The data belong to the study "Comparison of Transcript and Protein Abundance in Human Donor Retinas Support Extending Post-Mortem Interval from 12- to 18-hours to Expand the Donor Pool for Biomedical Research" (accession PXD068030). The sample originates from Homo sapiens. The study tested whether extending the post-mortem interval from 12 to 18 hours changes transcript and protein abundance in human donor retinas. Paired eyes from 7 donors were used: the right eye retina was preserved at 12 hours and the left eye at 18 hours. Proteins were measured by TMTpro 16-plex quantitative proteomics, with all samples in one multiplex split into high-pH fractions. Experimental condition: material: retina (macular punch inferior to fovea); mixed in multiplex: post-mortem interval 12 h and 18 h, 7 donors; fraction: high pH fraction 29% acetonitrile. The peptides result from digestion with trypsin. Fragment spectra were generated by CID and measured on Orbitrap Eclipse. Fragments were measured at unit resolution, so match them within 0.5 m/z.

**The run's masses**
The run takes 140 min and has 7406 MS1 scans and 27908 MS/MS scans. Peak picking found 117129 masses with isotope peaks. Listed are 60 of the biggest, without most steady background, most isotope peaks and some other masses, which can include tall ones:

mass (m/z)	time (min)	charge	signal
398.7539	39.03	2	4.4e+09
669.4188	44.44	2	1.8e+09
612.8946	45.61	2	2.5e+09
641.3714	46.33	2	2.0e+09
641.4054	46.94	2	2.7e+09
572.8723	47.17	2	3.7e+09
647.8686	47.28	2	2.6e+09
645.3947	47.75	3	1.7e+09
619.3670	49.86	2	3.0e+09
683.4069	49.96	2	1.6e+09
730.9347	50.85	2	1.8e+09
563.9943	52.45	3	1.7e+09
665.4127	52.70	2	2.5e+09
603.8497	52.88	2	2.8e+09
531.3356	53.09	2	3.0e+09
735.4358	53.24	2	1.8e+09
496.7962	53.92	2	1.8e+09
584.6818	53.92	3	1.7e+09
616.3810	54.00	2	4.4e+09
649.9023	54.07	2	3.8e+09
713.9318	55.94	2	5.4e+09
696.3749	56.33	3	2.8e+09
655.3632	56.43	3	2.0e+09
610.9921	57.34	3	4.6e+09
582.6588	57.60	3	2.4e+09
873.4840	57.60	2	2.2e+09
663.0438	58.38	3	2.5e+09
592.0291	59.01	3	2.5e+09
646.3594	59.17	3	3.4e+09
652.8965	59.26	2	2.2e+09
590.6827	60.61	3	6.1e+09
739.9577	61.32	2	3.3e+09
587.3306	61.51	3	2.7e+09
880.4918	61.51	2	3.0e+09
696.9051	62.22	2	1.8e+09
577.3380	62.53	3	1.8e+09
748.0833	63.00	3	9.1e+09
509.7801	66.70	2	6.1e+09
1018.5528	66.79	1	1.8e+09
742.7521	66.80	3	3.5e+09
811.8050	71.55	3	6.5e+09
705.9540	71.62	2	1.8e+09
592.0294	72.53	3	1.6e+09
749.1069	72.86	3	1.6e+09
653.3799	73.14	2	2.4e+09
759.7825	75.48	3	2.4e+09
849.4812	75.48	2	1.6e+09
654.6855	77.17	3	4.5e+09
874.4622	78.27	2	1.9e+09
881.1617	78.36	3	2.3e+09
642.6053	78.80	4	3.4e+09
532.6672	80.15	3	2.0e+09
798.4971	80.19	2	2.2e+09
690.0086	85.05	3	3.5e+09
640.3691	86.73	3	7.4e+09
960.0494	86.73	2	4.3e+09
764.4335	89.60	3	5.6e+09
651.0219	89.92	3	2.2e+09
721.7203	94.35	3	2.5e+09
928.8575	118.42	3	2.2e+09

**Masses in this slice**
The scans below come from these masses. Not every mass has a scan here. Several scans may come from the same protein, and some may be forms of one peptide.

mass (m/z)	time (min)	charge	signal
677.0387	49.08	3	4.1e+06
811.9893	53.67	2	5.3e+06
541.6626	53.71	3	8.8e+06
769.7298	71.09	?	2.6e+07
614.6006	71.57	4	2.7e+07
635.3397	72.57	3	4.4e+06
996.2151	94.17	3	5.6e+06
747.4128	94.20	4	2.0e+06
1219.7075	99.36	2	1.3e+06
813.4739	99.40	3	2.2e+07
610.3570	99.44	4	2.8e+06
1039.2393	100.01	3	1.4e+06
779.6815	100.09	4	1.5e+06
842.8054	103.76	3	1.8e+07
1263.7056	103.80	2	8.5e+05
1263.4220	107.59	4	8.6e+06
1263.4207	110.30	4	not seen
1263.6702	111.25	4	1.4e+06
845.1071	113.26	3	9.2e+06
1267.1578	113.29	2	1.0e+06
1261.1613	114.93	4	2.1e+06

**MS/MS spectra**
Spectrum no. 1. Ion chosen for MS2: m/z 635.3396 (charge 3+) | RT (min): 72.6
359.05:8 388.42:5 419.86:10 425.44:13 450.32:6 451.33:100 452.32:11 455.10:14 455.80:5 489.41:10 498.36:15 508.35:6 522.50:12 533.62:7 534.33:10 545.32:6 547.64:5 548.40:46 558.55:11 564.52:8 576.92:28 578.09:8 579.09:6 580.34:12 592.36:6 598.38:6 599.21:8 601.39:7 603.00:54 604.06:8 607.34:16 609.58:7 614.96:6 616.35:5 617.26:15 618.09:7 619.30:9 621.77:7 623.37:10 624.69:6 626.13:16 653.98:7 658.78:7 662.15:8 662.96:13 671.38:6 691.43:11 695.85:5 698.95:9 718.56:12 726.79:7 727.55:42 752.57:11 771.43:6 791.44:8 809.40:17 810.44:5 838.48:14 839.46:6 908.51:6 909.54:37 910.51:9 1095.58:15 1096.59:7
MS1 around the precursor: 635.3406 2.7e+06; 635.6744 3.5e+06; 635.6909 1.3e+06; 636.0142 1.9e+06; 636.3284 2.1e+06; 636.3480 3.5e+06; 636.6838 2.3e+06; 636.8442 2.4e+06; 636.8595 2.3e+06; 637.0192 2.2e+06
Assignment: [+304.2071]-DGTLFAWGN[+0.9840]GEK[+304.2071] (confidence 98%)
From: Eukaryotic translation initiation factor 2A (EIF2A, Q9BY44)
Identified fragments:
359.05 8 ?
388.42 5 ?
419.86 10 b5^2
425.44 13 ?
450.32 6 ?
451.33 100 y1
452.32 11 y1 M+1
455.10 14 ?
455.80 5 ?
489.41 10 y6-H2O^2
498.36 15 y6^2
508.35 6 ?
522.50 12 ?
533.62 7 ?
534.33 10 ?
545.32 6 ?
547.64 5 ?
548.40 46 b7^2
558.55 11 ?
564.52 8 ?
576.92 28 b8^2
578.09 8 ?
579.09 6 ?
580.34 12 y2
592.36 6 ?
598.38 6 ?
599.21 8 ?
601.39 7 ?
603.00 54 ?
604.06 8 ?
607.34 16 y8^2
609.58 7 ?
614.96 6 ?
616.35 5 ?
617.26 15 ?
618.09 7 ?
619.30 9 y3-H2O
621.77 7 ?
623.37 10 ?
624.69 6 ?
626.13 16 ?
653.98 7 ?
658.78 7 ?
662.15 8 ?
662.96 13 b10^2
671.38 6 ?
691.43 11 b4
695.85 5 ?
698.95 9 ?
718.56 12 b11-H2O^2
726.79 7 ?
727.55 42 b11^2
752.57 11 y4
771.43 6 ?
791.44 8 y5-H2O
809.40 17 y5
810.44 5 ?
838.48 14 b5
839.46 6 b5 M+1
908.51 6 ?
909.54 37 b6
910.51 9 b6 M+1
1095.58 15 b7
1096.59 7 b7 M+1

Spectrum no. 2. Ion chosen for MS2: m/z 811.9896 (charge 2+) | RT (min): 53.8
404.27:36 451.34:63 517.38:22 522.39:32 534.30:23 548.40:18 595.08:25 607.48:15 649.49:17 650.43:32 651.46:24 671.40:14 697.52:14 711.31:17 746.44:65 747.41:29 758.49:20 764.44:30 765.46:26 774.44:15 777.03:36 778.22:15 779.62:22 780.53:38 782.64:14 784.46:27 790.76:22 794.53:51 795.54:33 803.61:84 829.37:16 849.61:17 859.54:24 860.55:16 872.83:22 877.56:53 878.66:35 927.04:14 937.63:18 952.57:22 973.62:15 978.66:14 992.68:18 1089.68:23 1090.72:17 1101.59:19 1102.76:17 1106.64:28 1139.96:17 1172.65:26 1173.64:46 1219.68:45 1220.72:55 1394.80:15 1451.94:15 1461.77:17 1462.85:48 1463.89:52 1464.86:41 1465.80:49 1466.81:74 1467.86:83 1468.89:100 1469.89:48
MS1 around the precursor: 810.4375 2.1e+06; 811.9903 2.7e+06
Assignment: [+304.2071]-VLNDINQAK[+304.2071] (confidence 99%)
From: Peroxisomal carnitine O-octanoyltransferase (CROT, Q9UKG9)
Identified fragments:
404.27 36 b1
451.34 63 y1
517.38 22 b2
522.39 32 y2
534.30 23 ?
548.40 18 ?
595.08 25 ?
607.48 15 ?
649.49 17 ?
650.43 32 y3
651.46 24 ?
671.40 14 ?
697.52 14 ?
711.31 17 ?
746.44 65 b4
747.41 29 ?
758.49 20 ?
764.44 30 y4
765.46 26 ?
774.44 15 ?
777.03 36 ?
778.22 15 ?
779.62 22 ?
780.53 38 ?
782.64 14 ?
784.46 27 ?
790.76 22 ?
794.53 51 ?
795.54 33 ?
803.61 84 ?
829.37 16 ?
849.61 17 ?
859.54 24 b5
860.55 16 ?
872.83 22 ?
877.56 53 y5
878.66 35 y5 M+1
927.04 14 ?
937.63 18 ?
952.57 22 ?
973.62 15 b6
978.66 14 ?
992.68 18 y6
1089.68 23 ?
1090.72 17 ?
1101.59 19 b7
1102.76 17 ?
1106.64 28 y7
1139.96 17 ?
1172.65 26 b8
1173.64 46 ?
1219.68 45 y8
1220.72 55 ?
1394.80 15 ?
1451.94 15 ?
1461.77 17 ?
1462.85 48 ?
1463.89 52 ?
1464.86 41 ?
1465.80 49 ?
1466.81 74 ?
1467.86 83 ?
1468.89 100 ?
1469.89 48 ?

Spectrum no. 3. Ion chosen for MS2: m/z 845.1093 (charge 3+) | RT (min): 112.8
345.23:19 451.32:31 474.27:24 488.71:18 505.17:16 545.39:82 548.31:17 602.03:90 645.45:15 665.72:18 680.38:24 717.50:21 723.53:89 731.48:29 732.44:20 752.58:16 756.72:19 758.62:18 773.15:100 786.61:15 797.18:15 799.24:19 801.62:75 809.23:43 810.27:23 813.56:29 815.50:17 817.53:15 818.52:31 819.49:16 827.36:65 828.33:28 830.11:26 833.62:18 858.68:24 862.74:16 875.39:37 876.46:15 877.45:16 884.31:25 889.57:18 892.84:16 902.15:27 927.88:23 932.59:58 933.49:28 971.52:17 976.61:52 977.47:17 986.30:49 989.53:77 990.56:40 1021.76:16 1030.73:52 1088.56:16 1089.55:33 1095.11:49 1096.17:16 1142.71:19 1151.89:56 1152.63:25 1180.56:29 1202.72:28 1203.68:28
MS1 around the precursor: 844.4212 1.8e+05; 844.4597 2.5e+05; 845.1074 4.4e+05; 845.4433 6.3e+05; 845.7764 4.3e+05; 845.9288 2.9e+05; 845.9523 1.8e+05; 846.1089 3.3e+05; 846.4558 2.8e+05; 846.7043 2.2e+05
Assignment: [+304.2071]-SDPLC[+57.0215]VLLQDVGGGSWAELGR (confidence 99%)
From: Copine-1 (CPNE1, Q99829)
Identified fragments:
345.23 19 y3
451.32 31 ?
474.27 24 y4
488.71 18 ?
505.17 16 ?
545.39 82 y5
548.31 17 ?
602.03 90 ?
645.45 15 ?
665.72 18 ?
680.38 24 ?
717.50 21 b4
723.53 89 ?
731.48 29 y6
732.44 20 ?
752.58 16 ?
756.72 19 ?
758.62 18 ?
773.15 100 b11^2
786.61 15 ?
797.18 15 ?
799.24 19 ?
801.62 75 b12^2
809.23 43 ?
810.27 23 ?
813.56 29 ?
815.50 17 ?
817.53 15 ?
818.52 31 y7
819.49 16 y7 M+1
827.36 65 ?
828.33 28 ?
830.11 26 b13^2
833.62 18 ?
858.68 24 b14^2
862.74 16 ?
875.39 37 y8
876.46 15 y8 M+1
877.45 16 b5
884.31 25 ?
889.57 18 ?
892.84 16 ?
902.15 27 b15^2
927.88 23 ?
932.59 58 y9
933.49 28 y9 M+1
971.52 17 y10-H2O
976.61 52 b6
977.47 17 b6 M+1
986.30 49 b16-H2O^2
989.53 77 y10
990.56 40 y10 M+1
1021.76 16 b17-H2O^2
1030.73 52 b17^2
1088.56 16 y11
1089.55 33 b7
1095.11 49 b18^2
1096.17 16 ?
1142.71 19 b19-H2O^2
1151.89 56 b19^2
1152.63 25 ?
1180.56 29 ?
1202.72 28 b8
1203.68 28 y12

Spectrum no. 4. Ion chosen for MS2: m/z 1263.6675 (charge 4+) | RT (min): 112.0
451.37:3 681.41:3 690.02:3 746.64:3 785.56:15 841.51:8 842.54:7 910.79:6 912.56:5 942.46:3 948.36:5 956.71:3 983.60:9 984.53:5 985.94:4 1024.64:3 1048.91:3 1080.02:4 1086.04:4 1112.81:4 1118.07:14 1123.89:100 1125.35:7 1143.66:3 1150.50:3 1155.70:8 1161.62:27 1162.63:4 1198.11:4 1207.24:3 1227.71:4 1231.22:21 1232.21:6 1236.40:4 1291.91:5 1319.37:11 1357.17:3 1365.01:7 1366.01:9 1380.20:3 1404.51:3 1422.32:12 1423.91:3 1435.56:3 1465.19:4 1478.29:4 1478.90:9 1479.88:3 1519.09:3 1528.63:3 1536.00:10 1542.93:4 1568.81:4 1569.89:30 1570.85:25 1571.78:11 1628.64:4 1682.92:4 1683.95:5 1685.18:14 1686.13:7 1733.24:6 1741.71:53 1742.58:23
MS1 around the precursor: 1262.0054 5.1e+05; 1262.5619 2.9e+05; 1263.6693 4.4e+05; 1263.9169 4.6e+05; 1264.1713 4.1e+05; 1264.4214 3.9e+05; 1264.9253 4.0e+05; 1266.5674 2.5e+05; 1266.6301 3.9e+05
Assignment: [+304.2071]-SYPGSQLDILIDQGK[+304.2071]DDQFLLDGQLLPDN[+0.9840]FIAAC[+57.0215]TEK[+304.2071] (confidence 45%); alternatively [+304.2071]-SYPGSQLDILIDQGK[+304.2071]DDQ[+0.9840]FLLDGQLLPDNFIAAC[+57.0215]TEK[+304.2071] (confidence 10%); alternatively [+304.2071]-SYPGSQLDILIDQGK[+304.2071]DDQFLLDGQ[+0.9840]LLPDNFIAAC[+57.0215]TEK[+304.2071] (confidence 10%); alternatively [+304.2071]-SYPGSQLDILIDQGK[+304.2071]DDQFLLDGQLLPDNFIAAC[+57.0215]TEK[+304.2071] as its M+1 isotope (confidence 5%)
From: S-formylglutathione hydrolase (ESD, P10768), if the peptide is right
Identified fragments, assuming the first:
451.37 3 y1
681.41 3 ?
690.02 3 ?
746.64 3 ?
785.56 15 ?
841.51 8 y4
842.54 7 ?
910.79 6 ?
912.56 5 y5
942.46 3 ?
948.36 5 ?
956.71 3 ?
983.60 9 y6
984.53 5 y6 M+1
985.94 4 ?
1024.64 3 ?
1048.91 3 ?
1080.02 4 ?
1086.04 4 ?
1112.81 4 b15^2
1118.07 14 ?
1123.89 100 b25^3
1125.35 7 ?
1143.66 3 ?
1150.50 3 ?
1155.70 8 ?
1161.62 27 ?
1162.63 4 ?
1198.11 4 ?
1207.24 3 ?
1227.71 4 ?
1231.22 21 ?
1232.21 6 ?
1236.40 4 ?
1291.91 5 b18^2
1319.37 11 ?
1357.17 3 ?
1365.01 7 ?
1366.01 9 ?
1380.20 3 ?
1404.51 3 ?
1422.32 12 ?
1423.91 3 ?
1435.56 3 ?
1465.19 4 ?
1478.29 4 b21^2
1478.90 9 ?
1479.88 3 ?
1519.09 3 ?
1528.63 3 ?
1536.00 10 b22^2
1542.93 4 ?
1568.81 4 ?
1569.89 30 ?
1570.85 25 ?
1571.78 11 ?
1628.64 4 b24^2
1682.92 4 ?
1683.95 5 y12
1685.18 14 b25^2
1686.13 7 ?
1733.24 6 ?
1741.71 53 b26^2
1742.58 23 ?

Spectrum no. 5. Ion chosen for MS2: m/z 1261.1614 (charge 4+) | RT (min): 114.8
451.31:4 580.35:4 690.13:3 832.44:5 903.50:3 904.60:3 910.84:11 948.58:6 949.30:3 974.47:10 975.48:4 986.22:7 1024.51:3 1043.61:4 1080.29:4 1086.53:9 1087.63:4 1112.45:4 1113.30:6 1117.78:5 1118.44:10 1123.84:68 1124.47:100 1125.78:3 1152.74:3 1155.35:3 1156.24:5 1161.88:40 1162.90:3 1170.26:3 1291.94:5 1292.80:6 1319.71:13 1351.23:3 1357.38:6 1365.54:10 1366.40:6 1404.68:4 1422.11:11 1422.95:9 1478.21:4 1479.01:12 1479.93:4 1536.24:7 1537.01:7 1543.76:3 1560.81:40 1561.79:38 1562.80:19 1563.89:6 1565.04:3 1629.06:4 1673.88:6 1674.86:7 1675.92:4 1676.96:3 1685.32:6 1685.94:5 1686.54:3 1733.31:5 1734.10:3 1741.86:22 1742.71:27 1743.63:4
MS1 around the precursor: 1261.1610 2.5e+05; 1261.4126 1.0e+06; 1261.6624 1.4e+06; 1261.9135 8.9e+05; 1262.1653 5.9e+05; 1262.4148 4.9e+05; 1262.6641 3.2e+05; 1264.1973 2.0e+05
Assignment: [+304.2071]-SYPGSQLDILIDQGK[+304.2071]DDQFLLDGQLLPDNFIAAC[+47.9847]TEK[+304.2071] (confidence 40%)
From: S-formylglutathione hydrolase (ESD, P10768), if the peptide is right
Identified fragments:
451.31 4 y1
580.35 4 y2
690.13 3 ?
832.44 5 y4
903.50 3 y5
904.60 3 ?
910.84 11 ?
948.58 6 ?
949.30 3 ?
974.47 10 y6
975.48 4 y6 M+1
986.22 7 ?
1024.51 3 ?
1043.61 4 ?
1080.29 4 ?
1086.53 9 ?
1087.63 4 ?
1112.45 4 ?
1113.30 6 ?
1117.78 5 ?
1118.44 10 ?
1123.84 68 ?
1124.47 100 ?
1125.78 3 ?
1152.74 3 b8
1155.35 3 ?
1156.24 5 ?
1161.88 40 ?
1162.90 3 ?
1170.26 3 b16^2
1291.94 5 ?
1292.80 6 ?
1319.71 13 ?
1351.23 3 ?
1357.38 6 ?
1365.54 10 b19^2
1366.40 6 ?
1404.68 4 ?
1422.11 11 b20^2
1422.95 9 ?
1478.21 4 ?
1479.01 12 ?
1479.93 4 ?
1536.24 7 ?
1537.01 7 ?
1543.76 3 y11-NH3
1560.81 40 y11
1561.79 38 y11 M+1
1562.80 19 ?
1563.89 6 ?
1565.04 3 ?
1629.06 4 ?
1673.88 6 y12
1674.86 7 y12 M+1
1675.92 4 ?
1676.96 3 ?
1685.32 6 ?
1685.94 5 ?
1686.54 3 ?
1733.31 5 ?
1734.10 3 ?
1741.86 22 b26^2
1742.71 27 ?
1743.63 4 ?

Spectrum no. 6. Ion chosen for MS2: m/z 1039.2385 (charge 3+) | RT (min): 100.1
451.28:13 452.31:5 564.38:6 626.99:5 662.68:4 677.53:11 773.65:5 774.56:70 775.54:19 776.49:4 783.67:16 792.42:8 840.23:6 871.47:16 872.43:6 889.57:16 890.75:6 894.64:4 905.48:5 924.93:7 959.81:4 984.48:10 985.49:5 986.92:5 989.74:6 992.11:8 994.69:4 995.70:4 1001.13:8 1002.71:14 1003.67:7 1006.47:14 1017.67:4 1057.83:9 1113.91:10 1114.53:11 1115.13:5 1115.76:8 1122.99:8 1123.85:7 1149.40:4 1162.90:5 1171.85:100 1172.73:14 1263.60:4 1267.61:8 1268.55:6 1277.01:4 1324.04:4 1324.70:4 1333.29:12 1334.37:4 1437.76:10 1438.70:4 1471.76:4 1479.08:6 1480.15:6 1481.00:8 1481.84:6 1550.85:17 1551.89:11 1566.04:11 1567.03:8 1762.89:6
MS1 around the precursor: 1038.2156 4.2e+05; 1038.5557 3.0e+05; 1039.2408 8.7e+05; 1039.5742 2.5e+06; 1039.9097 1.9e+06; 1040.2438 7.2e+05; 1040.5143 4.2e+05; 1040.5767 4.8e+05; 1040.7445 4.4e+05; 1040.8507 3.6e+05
Assignment: [+304.2071]-FC[+57.0215]SGDLGPEGILPDTHLLDPLLK[+304.2071] (confidence 99%)
From: Long-chain fatty acid transport protein 1 (SLC27A1, Q6PCB7)
Identified fragments:
451.28 13 y1
452.31 5 ?
564.38 6 y2
626.99 5 y8^2
662.68 4 ?
677.53 11 y3
773.65 5 ?
774.56 70 y4
775.54 19 y4 M+1
776.49 4 ?
783.67 16 y11^2
792.42 8 ?
840.23 6 y12^2
871.47 16 b5
872.43 6 b5 M+1
889.57 16 y5
890.75 6 y5 M+1
894.64 4 ?
905.48 5 ?
924.93 7 ?
959.81 4 ?
984.48 10 b6
985.49 5 b6 M+1
986.92 5 ?
989.74 6 y15^2
992.11 8 b16-H2O^2
994.69 4 ?
995.70 4 ?
1001.13 8 b16^2
1002.71 14 y6
1003.67 7 y6 M+1
1006.47 14 ?
1017.67 4 ?
1057.83 9 b17^2 or y17-H2O^2
1113.91 10 b18^2
1114.53 11 ?
1115.13 5 ?
1115.76 8 ?
1122.99 8 ?
1123.85 7 ?
1149.40 4 ?
1162.90 5 ?
1171.85 100 b19^2
1172.73 14 ?
1263.60 4 ?
1267.61 8 b9
1268.55 6 b9 M+1
1277.01 4 ?
1324.04 4 ?
1324.70 4 ?
1333.29 12 ?
1334.37 4 ?
1437.76 10 b11
1438.70 4 b11 M+1
1471.76 4 ?
1479.08 6 ?
1480.15 6 ?
1481.00 8 ?
1481.84 6 ?
1550.85 17 b12
1551.89 11 b12 M+1
1566.04 11 y11
1567.03 8 y11 M+1
1762.89 6 b14

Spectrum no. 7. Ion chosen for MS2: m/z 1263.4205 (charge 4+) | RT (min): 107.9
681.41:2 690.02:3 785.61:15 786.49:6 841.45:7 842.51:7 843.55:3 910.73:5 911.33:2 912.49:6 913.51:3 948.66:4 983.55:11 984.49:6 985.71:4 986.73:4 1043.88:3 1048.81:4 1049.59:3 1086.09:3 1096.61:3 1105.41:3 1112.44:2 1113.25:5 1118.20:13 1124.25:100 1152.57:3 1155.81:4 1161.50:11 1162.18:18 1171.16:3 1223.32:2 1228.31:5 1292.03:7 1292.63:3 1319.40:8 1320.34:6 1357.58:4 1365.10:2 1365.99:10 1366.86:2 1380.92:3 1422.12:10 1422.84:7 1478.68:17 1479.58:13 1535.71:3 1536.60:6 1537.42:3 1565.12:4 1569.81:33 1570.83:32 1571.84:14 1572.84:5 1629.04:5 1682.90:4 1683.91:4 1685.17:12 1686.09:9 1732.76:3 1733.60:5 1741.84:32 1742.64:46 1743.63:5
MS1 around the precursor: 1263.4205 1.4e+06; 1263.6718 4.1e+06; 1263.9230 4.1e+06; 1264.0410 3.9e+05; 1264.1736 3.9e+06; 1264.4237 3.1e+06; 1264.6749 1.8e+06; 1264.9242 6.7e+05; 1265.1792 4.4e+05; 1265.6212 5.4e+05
Assignment: [+304.2071]-SYPGSQLDILIDQGK[+304.2071]DDQFLLDGQLLPDNFIAAC[+57.0215]TEK[+304.2071] (confidence 90%)
From: S-formylglutathione hydrolase (ESD, P10768)
Identified fragments:
681.41 2 y3
690.02 3 ?
785.61 15 y11^2
786.49 6 ?
841.45 7 y4
842.51 7 ?
843.55 3 ?
910.73 5 ?
911.33 2 ?
912.49 6 y5
913.51 3 y5 M+1
948.66 4 ?
983.55 11 y6
984.49 6 y6 M+1
985.71 4 ?
986.73 4 ?
1043.88 3 ?
1048.81 4 ?
1049.59 3 ?
1086.09 3 ?
1096.61 3 y7
1105.41 3 ?
1112.44 2 ?
1113.25 5 ?
1118.20 13 ?
1124.25 100 ?
1152.57 3 b8
1155.81 4 ?
1161.50 11 y18^2
1162.18 18 ?
1171.16 3 ?
1223.32 2 ?
1228.31 5 ?
1292.03 7 ?
1292.63 3 ?
1319.40 8 ?
1320.34 6 ?
1357.58 4 y9
1365.10 2 ?
1365.99 10 ?
1366.86 2 ?
1380.92 3 ?
1422.12 10 b20^2
1422.84 7 ?
1478.68 17 b21^2
1479.58 13 ?
1535.71 3 ?
1536.60 6 ?
1537.42 3 ?
1565.12 4 ?
1569.81 33 y11
1570.83 32 y11 M+1
1571.84 14 ?
1572.84 5 ?
1629.04 5 ?
1682.90 4 y12
1683.91 4 y12 M+1
1685.17 12 b25^2
1686.09 9 ?
1732.76 3 ?
1733.60 5 ?
1741.84 32 b26^2
1742.64 46 ?
1743.63 5 ?

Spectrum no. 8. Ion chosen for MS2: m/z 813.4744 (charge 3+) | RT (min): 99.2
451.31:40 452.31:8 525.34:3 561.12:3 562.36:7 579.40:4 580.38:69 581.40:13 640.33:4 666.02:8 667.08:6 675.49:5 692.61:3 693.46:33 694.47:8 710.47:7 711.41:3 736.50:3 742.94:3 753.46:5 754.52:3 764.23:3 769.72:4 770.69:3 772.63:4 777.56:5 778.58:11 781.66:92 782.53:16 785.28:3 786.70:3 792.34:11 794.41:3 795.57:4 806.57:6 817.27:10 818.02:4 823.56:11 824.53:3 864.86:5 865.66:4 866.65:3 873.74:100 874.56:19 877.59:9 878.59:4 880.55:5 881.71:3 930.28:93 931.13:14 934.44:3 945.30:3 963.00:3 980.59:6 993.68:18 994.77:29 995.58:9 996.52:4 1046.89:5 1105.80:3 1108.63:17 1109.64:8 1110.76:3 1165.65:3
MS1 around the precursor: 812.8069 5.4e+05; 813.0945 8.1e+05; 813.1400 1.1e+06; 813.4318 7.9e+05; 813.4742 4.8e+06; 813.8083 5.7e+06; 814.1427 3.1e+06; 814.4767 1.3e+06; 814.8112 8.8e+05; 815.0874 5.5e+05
Assignment: [+304.2071]-EYLIGLDPENLALLEK[+304.2071] (confidence 99%)
From: Peroxisomal carnitine O-octanoyltransferase (CROT, Q9UKG9)
Identified fragments:
451.31 40 y1
452.31 8 y1 M+1
525.34 3 ?
561.12 3 ?
562.36 7 y2-H2O
579.40 4 ?
580.38 69 y2
581.40 13 y2 M+1
640.33 4 ?
666.02 8 y9^2
667.08 6 ?
675.49 5 y3-H2O
692.61 3 ?
693.46 33 y3
694.47 8 y3 M+1
710.47 7 b3
711.41 3 b3 M+1
736.50 3 ?
742.94 3 ?
753.46 5 ?
754.52 3 ?
764.23 3 ?
769.72 4 ?
770.69 3 ?
772.63 4 ?
777.56 5 ?
778.58 11 ?
781.66 92 b11^2
782.53 16 ?
785.28 3 ?
786.70 3 ?
792.34 11 ?
794.41 3 ?
795.57 4 ?
806.57 6 y4
817.27 10 b12^2
818.02 4 ?
823.56 11 b4
824.53 3 b4 M+1
864.86 5 ?
865.66 4 ?
866.65 3 ?
873.74 100 b13^2
874.56 19 ?
877.59 9 y5
878.59 4 y5 M+1
880.55 5 b5
881.71 3 b5 M+1
930.28 93 b14^2
931.13 14 ?
934.44 3 ?
945.30 3 ?
963.00 3 ?
980.59 6 ?
993.68 18 b6
994.77 29 b15^2 or y15-NH3^2
995.58 9 ?
996.52 4 ?
1046.89 5 ?
1105.80 3 ?
1108.63 17 b7
1109.64 8 b7 M+1
1110.76 3 ?
1165.65 3 ?

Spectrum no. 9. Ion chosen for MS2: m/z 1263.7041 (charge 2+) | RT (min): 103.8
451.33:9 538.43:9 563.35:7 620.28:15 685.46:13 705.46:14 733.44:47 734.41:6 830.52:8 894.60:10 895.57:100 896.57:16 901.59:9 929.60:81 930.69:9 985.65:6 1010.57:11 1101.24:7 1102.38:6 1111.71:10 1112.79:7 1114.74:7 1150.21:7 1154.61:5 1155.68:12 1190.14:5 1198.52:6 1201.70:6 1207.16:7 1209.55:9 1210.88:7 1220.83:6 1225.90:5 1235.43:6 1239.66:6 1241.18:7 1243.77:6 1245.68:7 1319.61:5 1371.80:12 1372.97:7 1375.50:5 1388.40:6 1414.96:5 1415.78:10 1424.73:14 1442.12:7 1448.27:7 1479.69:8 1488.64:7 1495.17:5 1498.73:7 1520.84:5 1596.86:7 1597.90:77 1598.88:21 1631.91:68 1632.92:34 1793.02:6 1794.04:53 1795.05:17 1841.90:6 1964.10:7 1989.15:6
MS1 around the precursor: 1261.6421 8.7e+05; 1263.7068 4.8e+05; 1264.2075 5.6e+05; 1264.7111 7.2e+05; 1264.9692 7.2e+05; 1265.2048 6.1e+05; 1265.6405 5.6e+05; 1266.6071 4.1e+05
Assignment: [+304.2071]-EEGLPVPELFTDPLFSK[+304.2071] (confidence 99%)
From: Peroxisomal carnitine O-octanoyltransferase (CROT, Q9UKG9)
Identified fragments:
451.33 9 y1
538.43 9 y2
563.35 7 b2
620.28 15 b3
685.46 13 y3
705.46 14 a4
733.44 47 b4
734.41 6 b4 M+1
830.52 8 b5
894.60 10 ?
895.57 100 y5
896.57 16 y5 M+1
901.59 9 a6
929.60 81 b6
930.69 9 b6 M+1
985.65 6 ?
1010.57 11 y6
1101.24 7 ?
1102.38 6 ?
1111.71 10 y7
1112.79 7 y7 M+1
1114.74 7 ?
1150.21 7 ?
1154.61 5 ?
1155.68 12 b8
1190.14 5 ?
1198.52 6 ?
1201.70 6 ?
1207.16 7 ?
1209.55 9 ?
1210.88 7 ?
1220.83 6 ?
1225.90 5 ?
1235.43 6 ?
1239.66 6 ?
1241.18 7 ?
1243.77 6 ?
1245.68 7 ?
1319.61 5 ?
1371.80 12 y9
1372.97 7 y9 M+1
1375.50 5 ?
1388.40 6 ?
1414.96 5 ?
1415.78 10 b10
1424.73 14 ?
1442.12 7 ?
1448.27 7 ?
1479.69 8 ?
1488.64 7 ?
1495.17 5 ?
1498.73 7 b11-H2O
1520.84 5 ?
1596.86 7 ?
1597.90 77 y11
1598.88 21 y11 M+1
1631.91 68 b12
1632.92 34 b12 M+1
1793.02 6 ?
1794.04 53 y13
1795.05 17 y13 M+1
1841.90 6 b14
1964.10 7 y15
1989.15 6 b15

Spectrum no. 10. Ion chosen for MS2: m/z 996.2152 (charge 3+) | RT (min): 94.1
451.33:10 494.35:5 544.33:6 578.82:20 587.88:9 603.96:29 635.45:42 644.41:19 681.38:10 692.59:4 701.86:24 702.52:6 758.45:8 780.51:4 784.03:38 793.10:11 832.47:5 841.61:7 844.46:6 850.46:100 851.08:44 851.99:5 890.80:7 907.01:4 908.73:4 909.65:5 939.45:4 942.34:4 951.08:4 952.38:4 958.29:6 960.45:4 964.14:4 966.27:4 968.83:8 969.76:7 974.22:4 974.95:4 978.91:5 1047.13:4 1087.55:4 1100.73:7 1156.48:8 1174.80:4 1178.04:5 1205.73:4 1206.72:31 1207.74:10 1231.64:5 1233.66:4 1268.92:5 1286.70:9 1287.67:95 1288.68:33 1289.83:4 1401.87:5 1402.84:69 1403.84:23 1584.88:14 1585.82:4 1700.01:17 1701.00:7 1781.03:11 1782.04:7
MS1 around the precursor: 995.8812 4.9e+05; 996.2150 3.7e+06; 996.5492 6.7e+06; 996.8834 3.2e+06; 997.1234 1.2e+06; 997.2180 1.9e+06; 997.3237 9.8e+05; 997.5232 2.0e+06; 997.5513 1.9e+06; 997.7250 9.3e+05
Assignment: [+304.2071]-TFQYQDSLPSLPVPSLEESLK[+304.2071] (confidence 99%)
From: Peroxisomal carnitine O-octanoyltransferase (CROT, Q9UKG9)
Identified fragments:
451.33 10 y1
494.35 5 ?
544.33 6 ?
578.82 20 ?
587.88 9 b7^2
603.96 29 y8^2
635.45 42 ?
644.41 19 b8^2 or y9-H2O^2
681.38 10 b3
692.59 4 ?
701.86 24 y10^2
702.52 6 ?
758.45 8 y11^2
780.51 4 y4
784.03 38 b11-H2O^2
793.10 11 b11^2 or y12-H2O^2
832.47 5 b12-H2O^2
841.61 7 ?
844.46 6 b4
850.46 100 y13^2
851.08 44 ?
851.99 5 ?
890.80 7 ?
907.01 4 y14^2
908.73 4 ?
909.65 5 y5
939.45 4 b14^2
942.34 4 ?
951.08 4 ?
952.38 4 ?
958.29 6 ?
960.45 4 ?
964.14 4 ?
966.27 4 ?
968.83 8 ?
969.76 7 ?
974.22 4 b15-H2O^2
974.95 4 ?
978.91 5 ?
1047.13 4 ?
1087.55 4 b6
1100.73 7 ?
1156.48 8 b7-H2O
1174.80 4 ?
1178.04 5 ?
1205.73 4 ?
1206.72 31 y8
1207.74 10 y8 M+1
1231.64 5 ?
1233.66 4 ?
1268.92 5 b20^2
1286.70 9 ?
1287.67 95 b8
1288.68 33 b8 M+1
1289.83 4 ?
1401.87 5 ?
1402.84 69 y10
1403.84 23 y10 M+1
1584.88 14 b11
1585.82 4 b11 M+1
1700.01 17 y13
1701.00 7 y13 M+1
1781.03 11 b13
1782.04 7 b13 M+1

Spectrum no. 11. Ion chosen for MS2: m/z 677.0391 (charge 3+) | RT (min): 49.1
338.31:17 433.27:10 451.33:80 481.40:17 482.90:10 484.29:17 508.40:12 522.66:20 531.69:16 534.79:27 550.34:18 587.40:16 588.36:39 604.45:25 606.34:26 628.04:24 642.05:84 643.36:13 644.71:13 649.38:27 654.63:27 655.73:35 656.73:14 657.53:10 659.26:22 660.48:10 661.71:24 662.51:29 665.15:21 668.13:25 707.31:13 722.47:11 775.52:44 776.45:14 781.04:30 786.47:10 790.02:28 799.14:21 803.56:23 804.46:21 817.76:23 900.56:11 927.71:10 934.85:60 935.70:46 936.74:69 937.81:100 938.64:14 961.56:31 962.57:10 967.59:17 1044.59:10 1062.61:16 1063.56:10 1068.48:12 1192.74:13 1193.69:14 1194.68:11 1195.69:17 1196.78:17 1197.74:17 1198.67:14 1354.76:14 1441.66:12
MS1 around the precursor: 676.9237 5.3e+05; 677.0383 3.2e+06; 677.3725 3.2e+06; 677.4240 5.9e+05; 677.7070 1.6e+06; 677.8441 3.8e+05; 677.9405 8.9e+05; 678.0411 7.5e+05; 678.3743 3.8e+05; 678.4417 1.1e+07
Assignment: [+304.2071]-QTQLWTYESHK[+304.2071] (confidence 99%)
From: Mitochondrial glutathione transporter SLC25A40 (SLC25A40, Q8TBP6)
Identified fragments:
338.31 17 y3^2
433.27 10 b1
451.33 80 y1
481.40 17 b5^2
482.90 10 ?
484.29 17 y5^2
508.40 12 ?
522.66 20 ?
531.69 16 ?
534.79 27 y6^2
550.34 18 ?
587.40 16 ?
588.36 39 y2
604.45 25 b7-H2O^2
606.34 26 ?
628.04 24 y7^2
642.05 84 ?
643.36 13 ?
644.71 13 ?
649.38 27 ?
654.63 27 ?
655.73 35 ?
656.73 14 ?
657.53 10 ?
659.26 22 ?
660.48 10 ?
661.71 24 ?
662.51 29 b3
665.15 21 ?
668.13 25 ?
707.31 13 ?
722.47 11 ?
775.52 44 b4
776.45 14 b4 M+1
781.04 30 b10-H2O^2
786.47 10 y4-H2O
790.02 28 b10^2 or y10-H2O^2
799.14 21 y10^2
803.56 23 ?
804.46 21 y4
817.76 23 ?
900.56 11 ?
927.71 10 ?
934.85 60 ?
935.70 46 ?
936.74 69 ?
937.81 100 ?
938.64 14 ?
961.56 31 b5
962.57 10 b5 M+1
967.59 17 y5
1044.59 10 b6-H2O
1062.61 16 b6
1063.56 10 b6 M+1
1068.48 12 y6
1192.74 13 ?
1193.69 14 ?
1194.68 11 ?
1195.69 17 ?
1196.78 17 ?
1197.74 17 ?
1198.67 14 ?
1354.76 14 b8
1441.66 12 b9

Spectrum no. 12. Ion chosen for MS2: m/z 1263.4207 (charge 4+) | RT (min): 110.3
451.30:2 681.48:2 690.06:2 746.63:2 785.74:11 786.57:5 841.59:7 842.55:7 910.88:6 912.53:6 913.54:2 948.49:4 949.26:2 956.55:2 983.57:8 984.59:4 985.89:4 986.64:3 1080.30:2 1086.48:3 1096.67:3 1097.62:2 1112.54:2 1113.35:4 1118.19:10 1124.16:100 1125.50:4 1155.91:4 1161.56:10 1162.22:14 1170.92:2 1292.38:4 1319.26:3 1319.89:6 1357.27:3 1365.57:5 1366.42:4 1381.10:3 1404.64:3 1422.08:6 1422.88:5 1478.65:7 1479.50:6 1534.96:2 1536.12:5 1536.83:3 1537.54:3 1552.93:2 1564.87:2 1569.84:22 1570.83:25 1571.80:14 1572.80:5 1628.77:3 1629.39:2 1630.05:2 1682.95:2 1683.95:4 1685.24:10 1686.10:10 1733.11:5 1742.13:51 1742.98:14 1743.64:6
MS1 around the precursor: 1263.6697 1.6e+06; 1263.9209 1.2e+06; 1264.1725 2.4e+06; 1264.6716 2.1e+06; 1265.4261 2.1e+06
Same precursor as scan 7, but 2 min later. Shared peaks include that scan's y4, y5, y6, y7, y11, y11^2, y12 and y18^2.
Assignment: [+304.2071]-SYPGSQLDILIDQGK[+304.2071]DDQFLLDGQLLPDNFIAAC[+57.0215]TEK[+304.2071] (confidence 90%)
From: S-formylglutathione hydrolase (ESD, P10768)
Identified fragments:
451.30 2 y1
681.48 2 y3
690.06 2 ?
746.63 2 ?
785.74 11 y11^2
786.57 5 ?
841.59 7 y4
842.55 7 ?
910.88 6 ?
912.53 6 y5
913.54 2 y5 M+1
948.49 4 ?
949.26 2 ?
956.55 2 ?
983.57 8 y6
984.59 4 y6 M+1
985.89 4 ?
986.64 3 ?
1080.30 2 ?
1086.48 3 ?
1096.67 3 y7
1097.62 2 y7 M+1
1112.54 2 ?
1113.35 4 ?
1118.19 10 ?
1124.16 100 ?
1125.50 4 ?
1155.91 4 ?
1161.56 10 y18^2
1162.22 14 ?
1170.92 2 ?
1292.38 4 ?
1319.26 3 ?
1319.89 6 ?
1357.27 3 ?
1365.57 5 ?
1366.42 4 ?
1381.10 3 ?
1404.64 3 ?
1422.08 6 b20^2
1422.88 5 ?
1478.65 7 b21^2
1479.50 6 ?
1534.96 2 ?
1536.12 5 b22^2
1536.83 3 ?
1537.54 3 ?
1552.93 2 ?
1564.87 2 ?
1569.84 22 y11
1570.83 25 y11 M+1
1571.80 14 ?
1572.80 5 ?
1628.77 3 ?
1629.39 2 ?
1630.05 2 ?
1682.95 2 y12
1683.95 4 ?
1685.24 10 b25^2
1686.10 10 ?
1733.11 5 ?
1742.13 51 ?
1742.98 14 ?
1743.64 6 ?

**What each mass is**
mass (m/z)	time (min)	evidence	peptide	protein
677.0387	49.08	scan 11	[+304.2071]-QTQLWTYESHK[+304.2071]	SLC25A40
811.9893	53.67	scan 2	[+304.2071]-VLNDINQAK[+304.2071]	CROT
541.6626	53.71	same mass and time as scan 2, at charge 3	[+304.2071]-VLNDINQAK[+304.2071]	CROT
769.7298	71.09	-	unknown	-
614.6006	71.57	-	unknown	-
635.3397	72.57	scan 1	[+304.2071]-DGTLFAWGN[+0.9840]GEK[+304.2071]	EIF2A
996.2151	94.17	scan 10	[+304.2071]-TFQYQDSLPSLPVPSLEESLK[+304.2071]	CROT
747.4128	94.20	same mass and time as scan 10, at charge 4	[+304.2071]-TFQYQDSLPSLPVPSLEESLK[+304.2071]	CROT
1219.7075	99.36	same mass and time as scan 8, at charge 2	[+304.2071]-EYLIGLDPENLALLEK[+304.2071]	CROT
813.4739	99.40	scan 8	[+304.2071]-EYLIGLDPENLALLEK[+304.2071]	CROT
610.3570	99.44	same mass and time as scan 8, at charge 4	[+304.2071]-EYLIGLDPENLALLEK[+304.2071]	CROT
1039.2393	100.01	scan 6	[+304.2071]-FC[+57.0215]SGDLGPEGILPDTHLLDPLLK[+304.2071]	SLC27A1
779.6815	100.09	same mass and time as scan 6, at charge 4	[+304.2071]-FC[+57.0215]SGDLGPEGILPDTHLLDPLLK[+304.2071]	SLC27A1
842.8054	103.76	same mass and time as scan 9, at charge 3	[+304.2071]-EEGLPVPELFTDPLFSK[+304.2071]	CROT
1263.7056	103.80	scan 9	[+304.2071]-EEGLPVPELFTDPLFSK[+304.2071]	CROT
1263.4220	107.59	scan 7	[+304.2071]-SYPGSQLDILIDQGK[+304.2071]DDQFLLDGQLLPDNFIAAC[+57.0215]TEK[+304.2071]	ESD
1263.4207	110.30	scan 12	[+304.2071]-SYPGSQLDILIDQGK[+304.2071]DDQFLLDGQLLPDNFIAAC[+57.0215]TEK[+304.2071]	ESD
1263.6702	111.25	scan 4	[+304.2071]-SYPGSQLDILIDQGK[+304.2071]DDQFLLDGQLLPDN[+0.9840]FIAAC[+57.0215]TEK[+304.2071] (only a guess)	ESD, if the peptide is right
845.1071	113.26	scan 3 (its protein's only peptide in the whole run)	[+304.2071]-SDPLC[+57.0215]VLLQDVGGGSWAELGR	CPNE1 (rests on one peptide)
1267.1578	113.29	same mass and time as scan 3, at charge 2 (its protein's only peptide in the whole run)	[+304.2071]-SDPLC[+57.0215]VLLQDVGGGSWAELGR	CPNE1 (rests on one peptide)
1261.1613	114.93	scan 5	[+304.2071]-SYPGSQLDILIDQGK[+304.2071]DDQFLLDGQLLPDNFIAAC[+47.9847]TEK[+304.2071] (only a guess)	ESD, if the peptide is right

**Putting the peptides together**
- Scans 2, 8, 9 and 10: 4 peptides of Peroxisomal carnitine O-octanoyltransferase (CROT, Q9UKG9). These scans cover residues 13-33, 253-268, 376-384 and 516-532 of its 612 residues.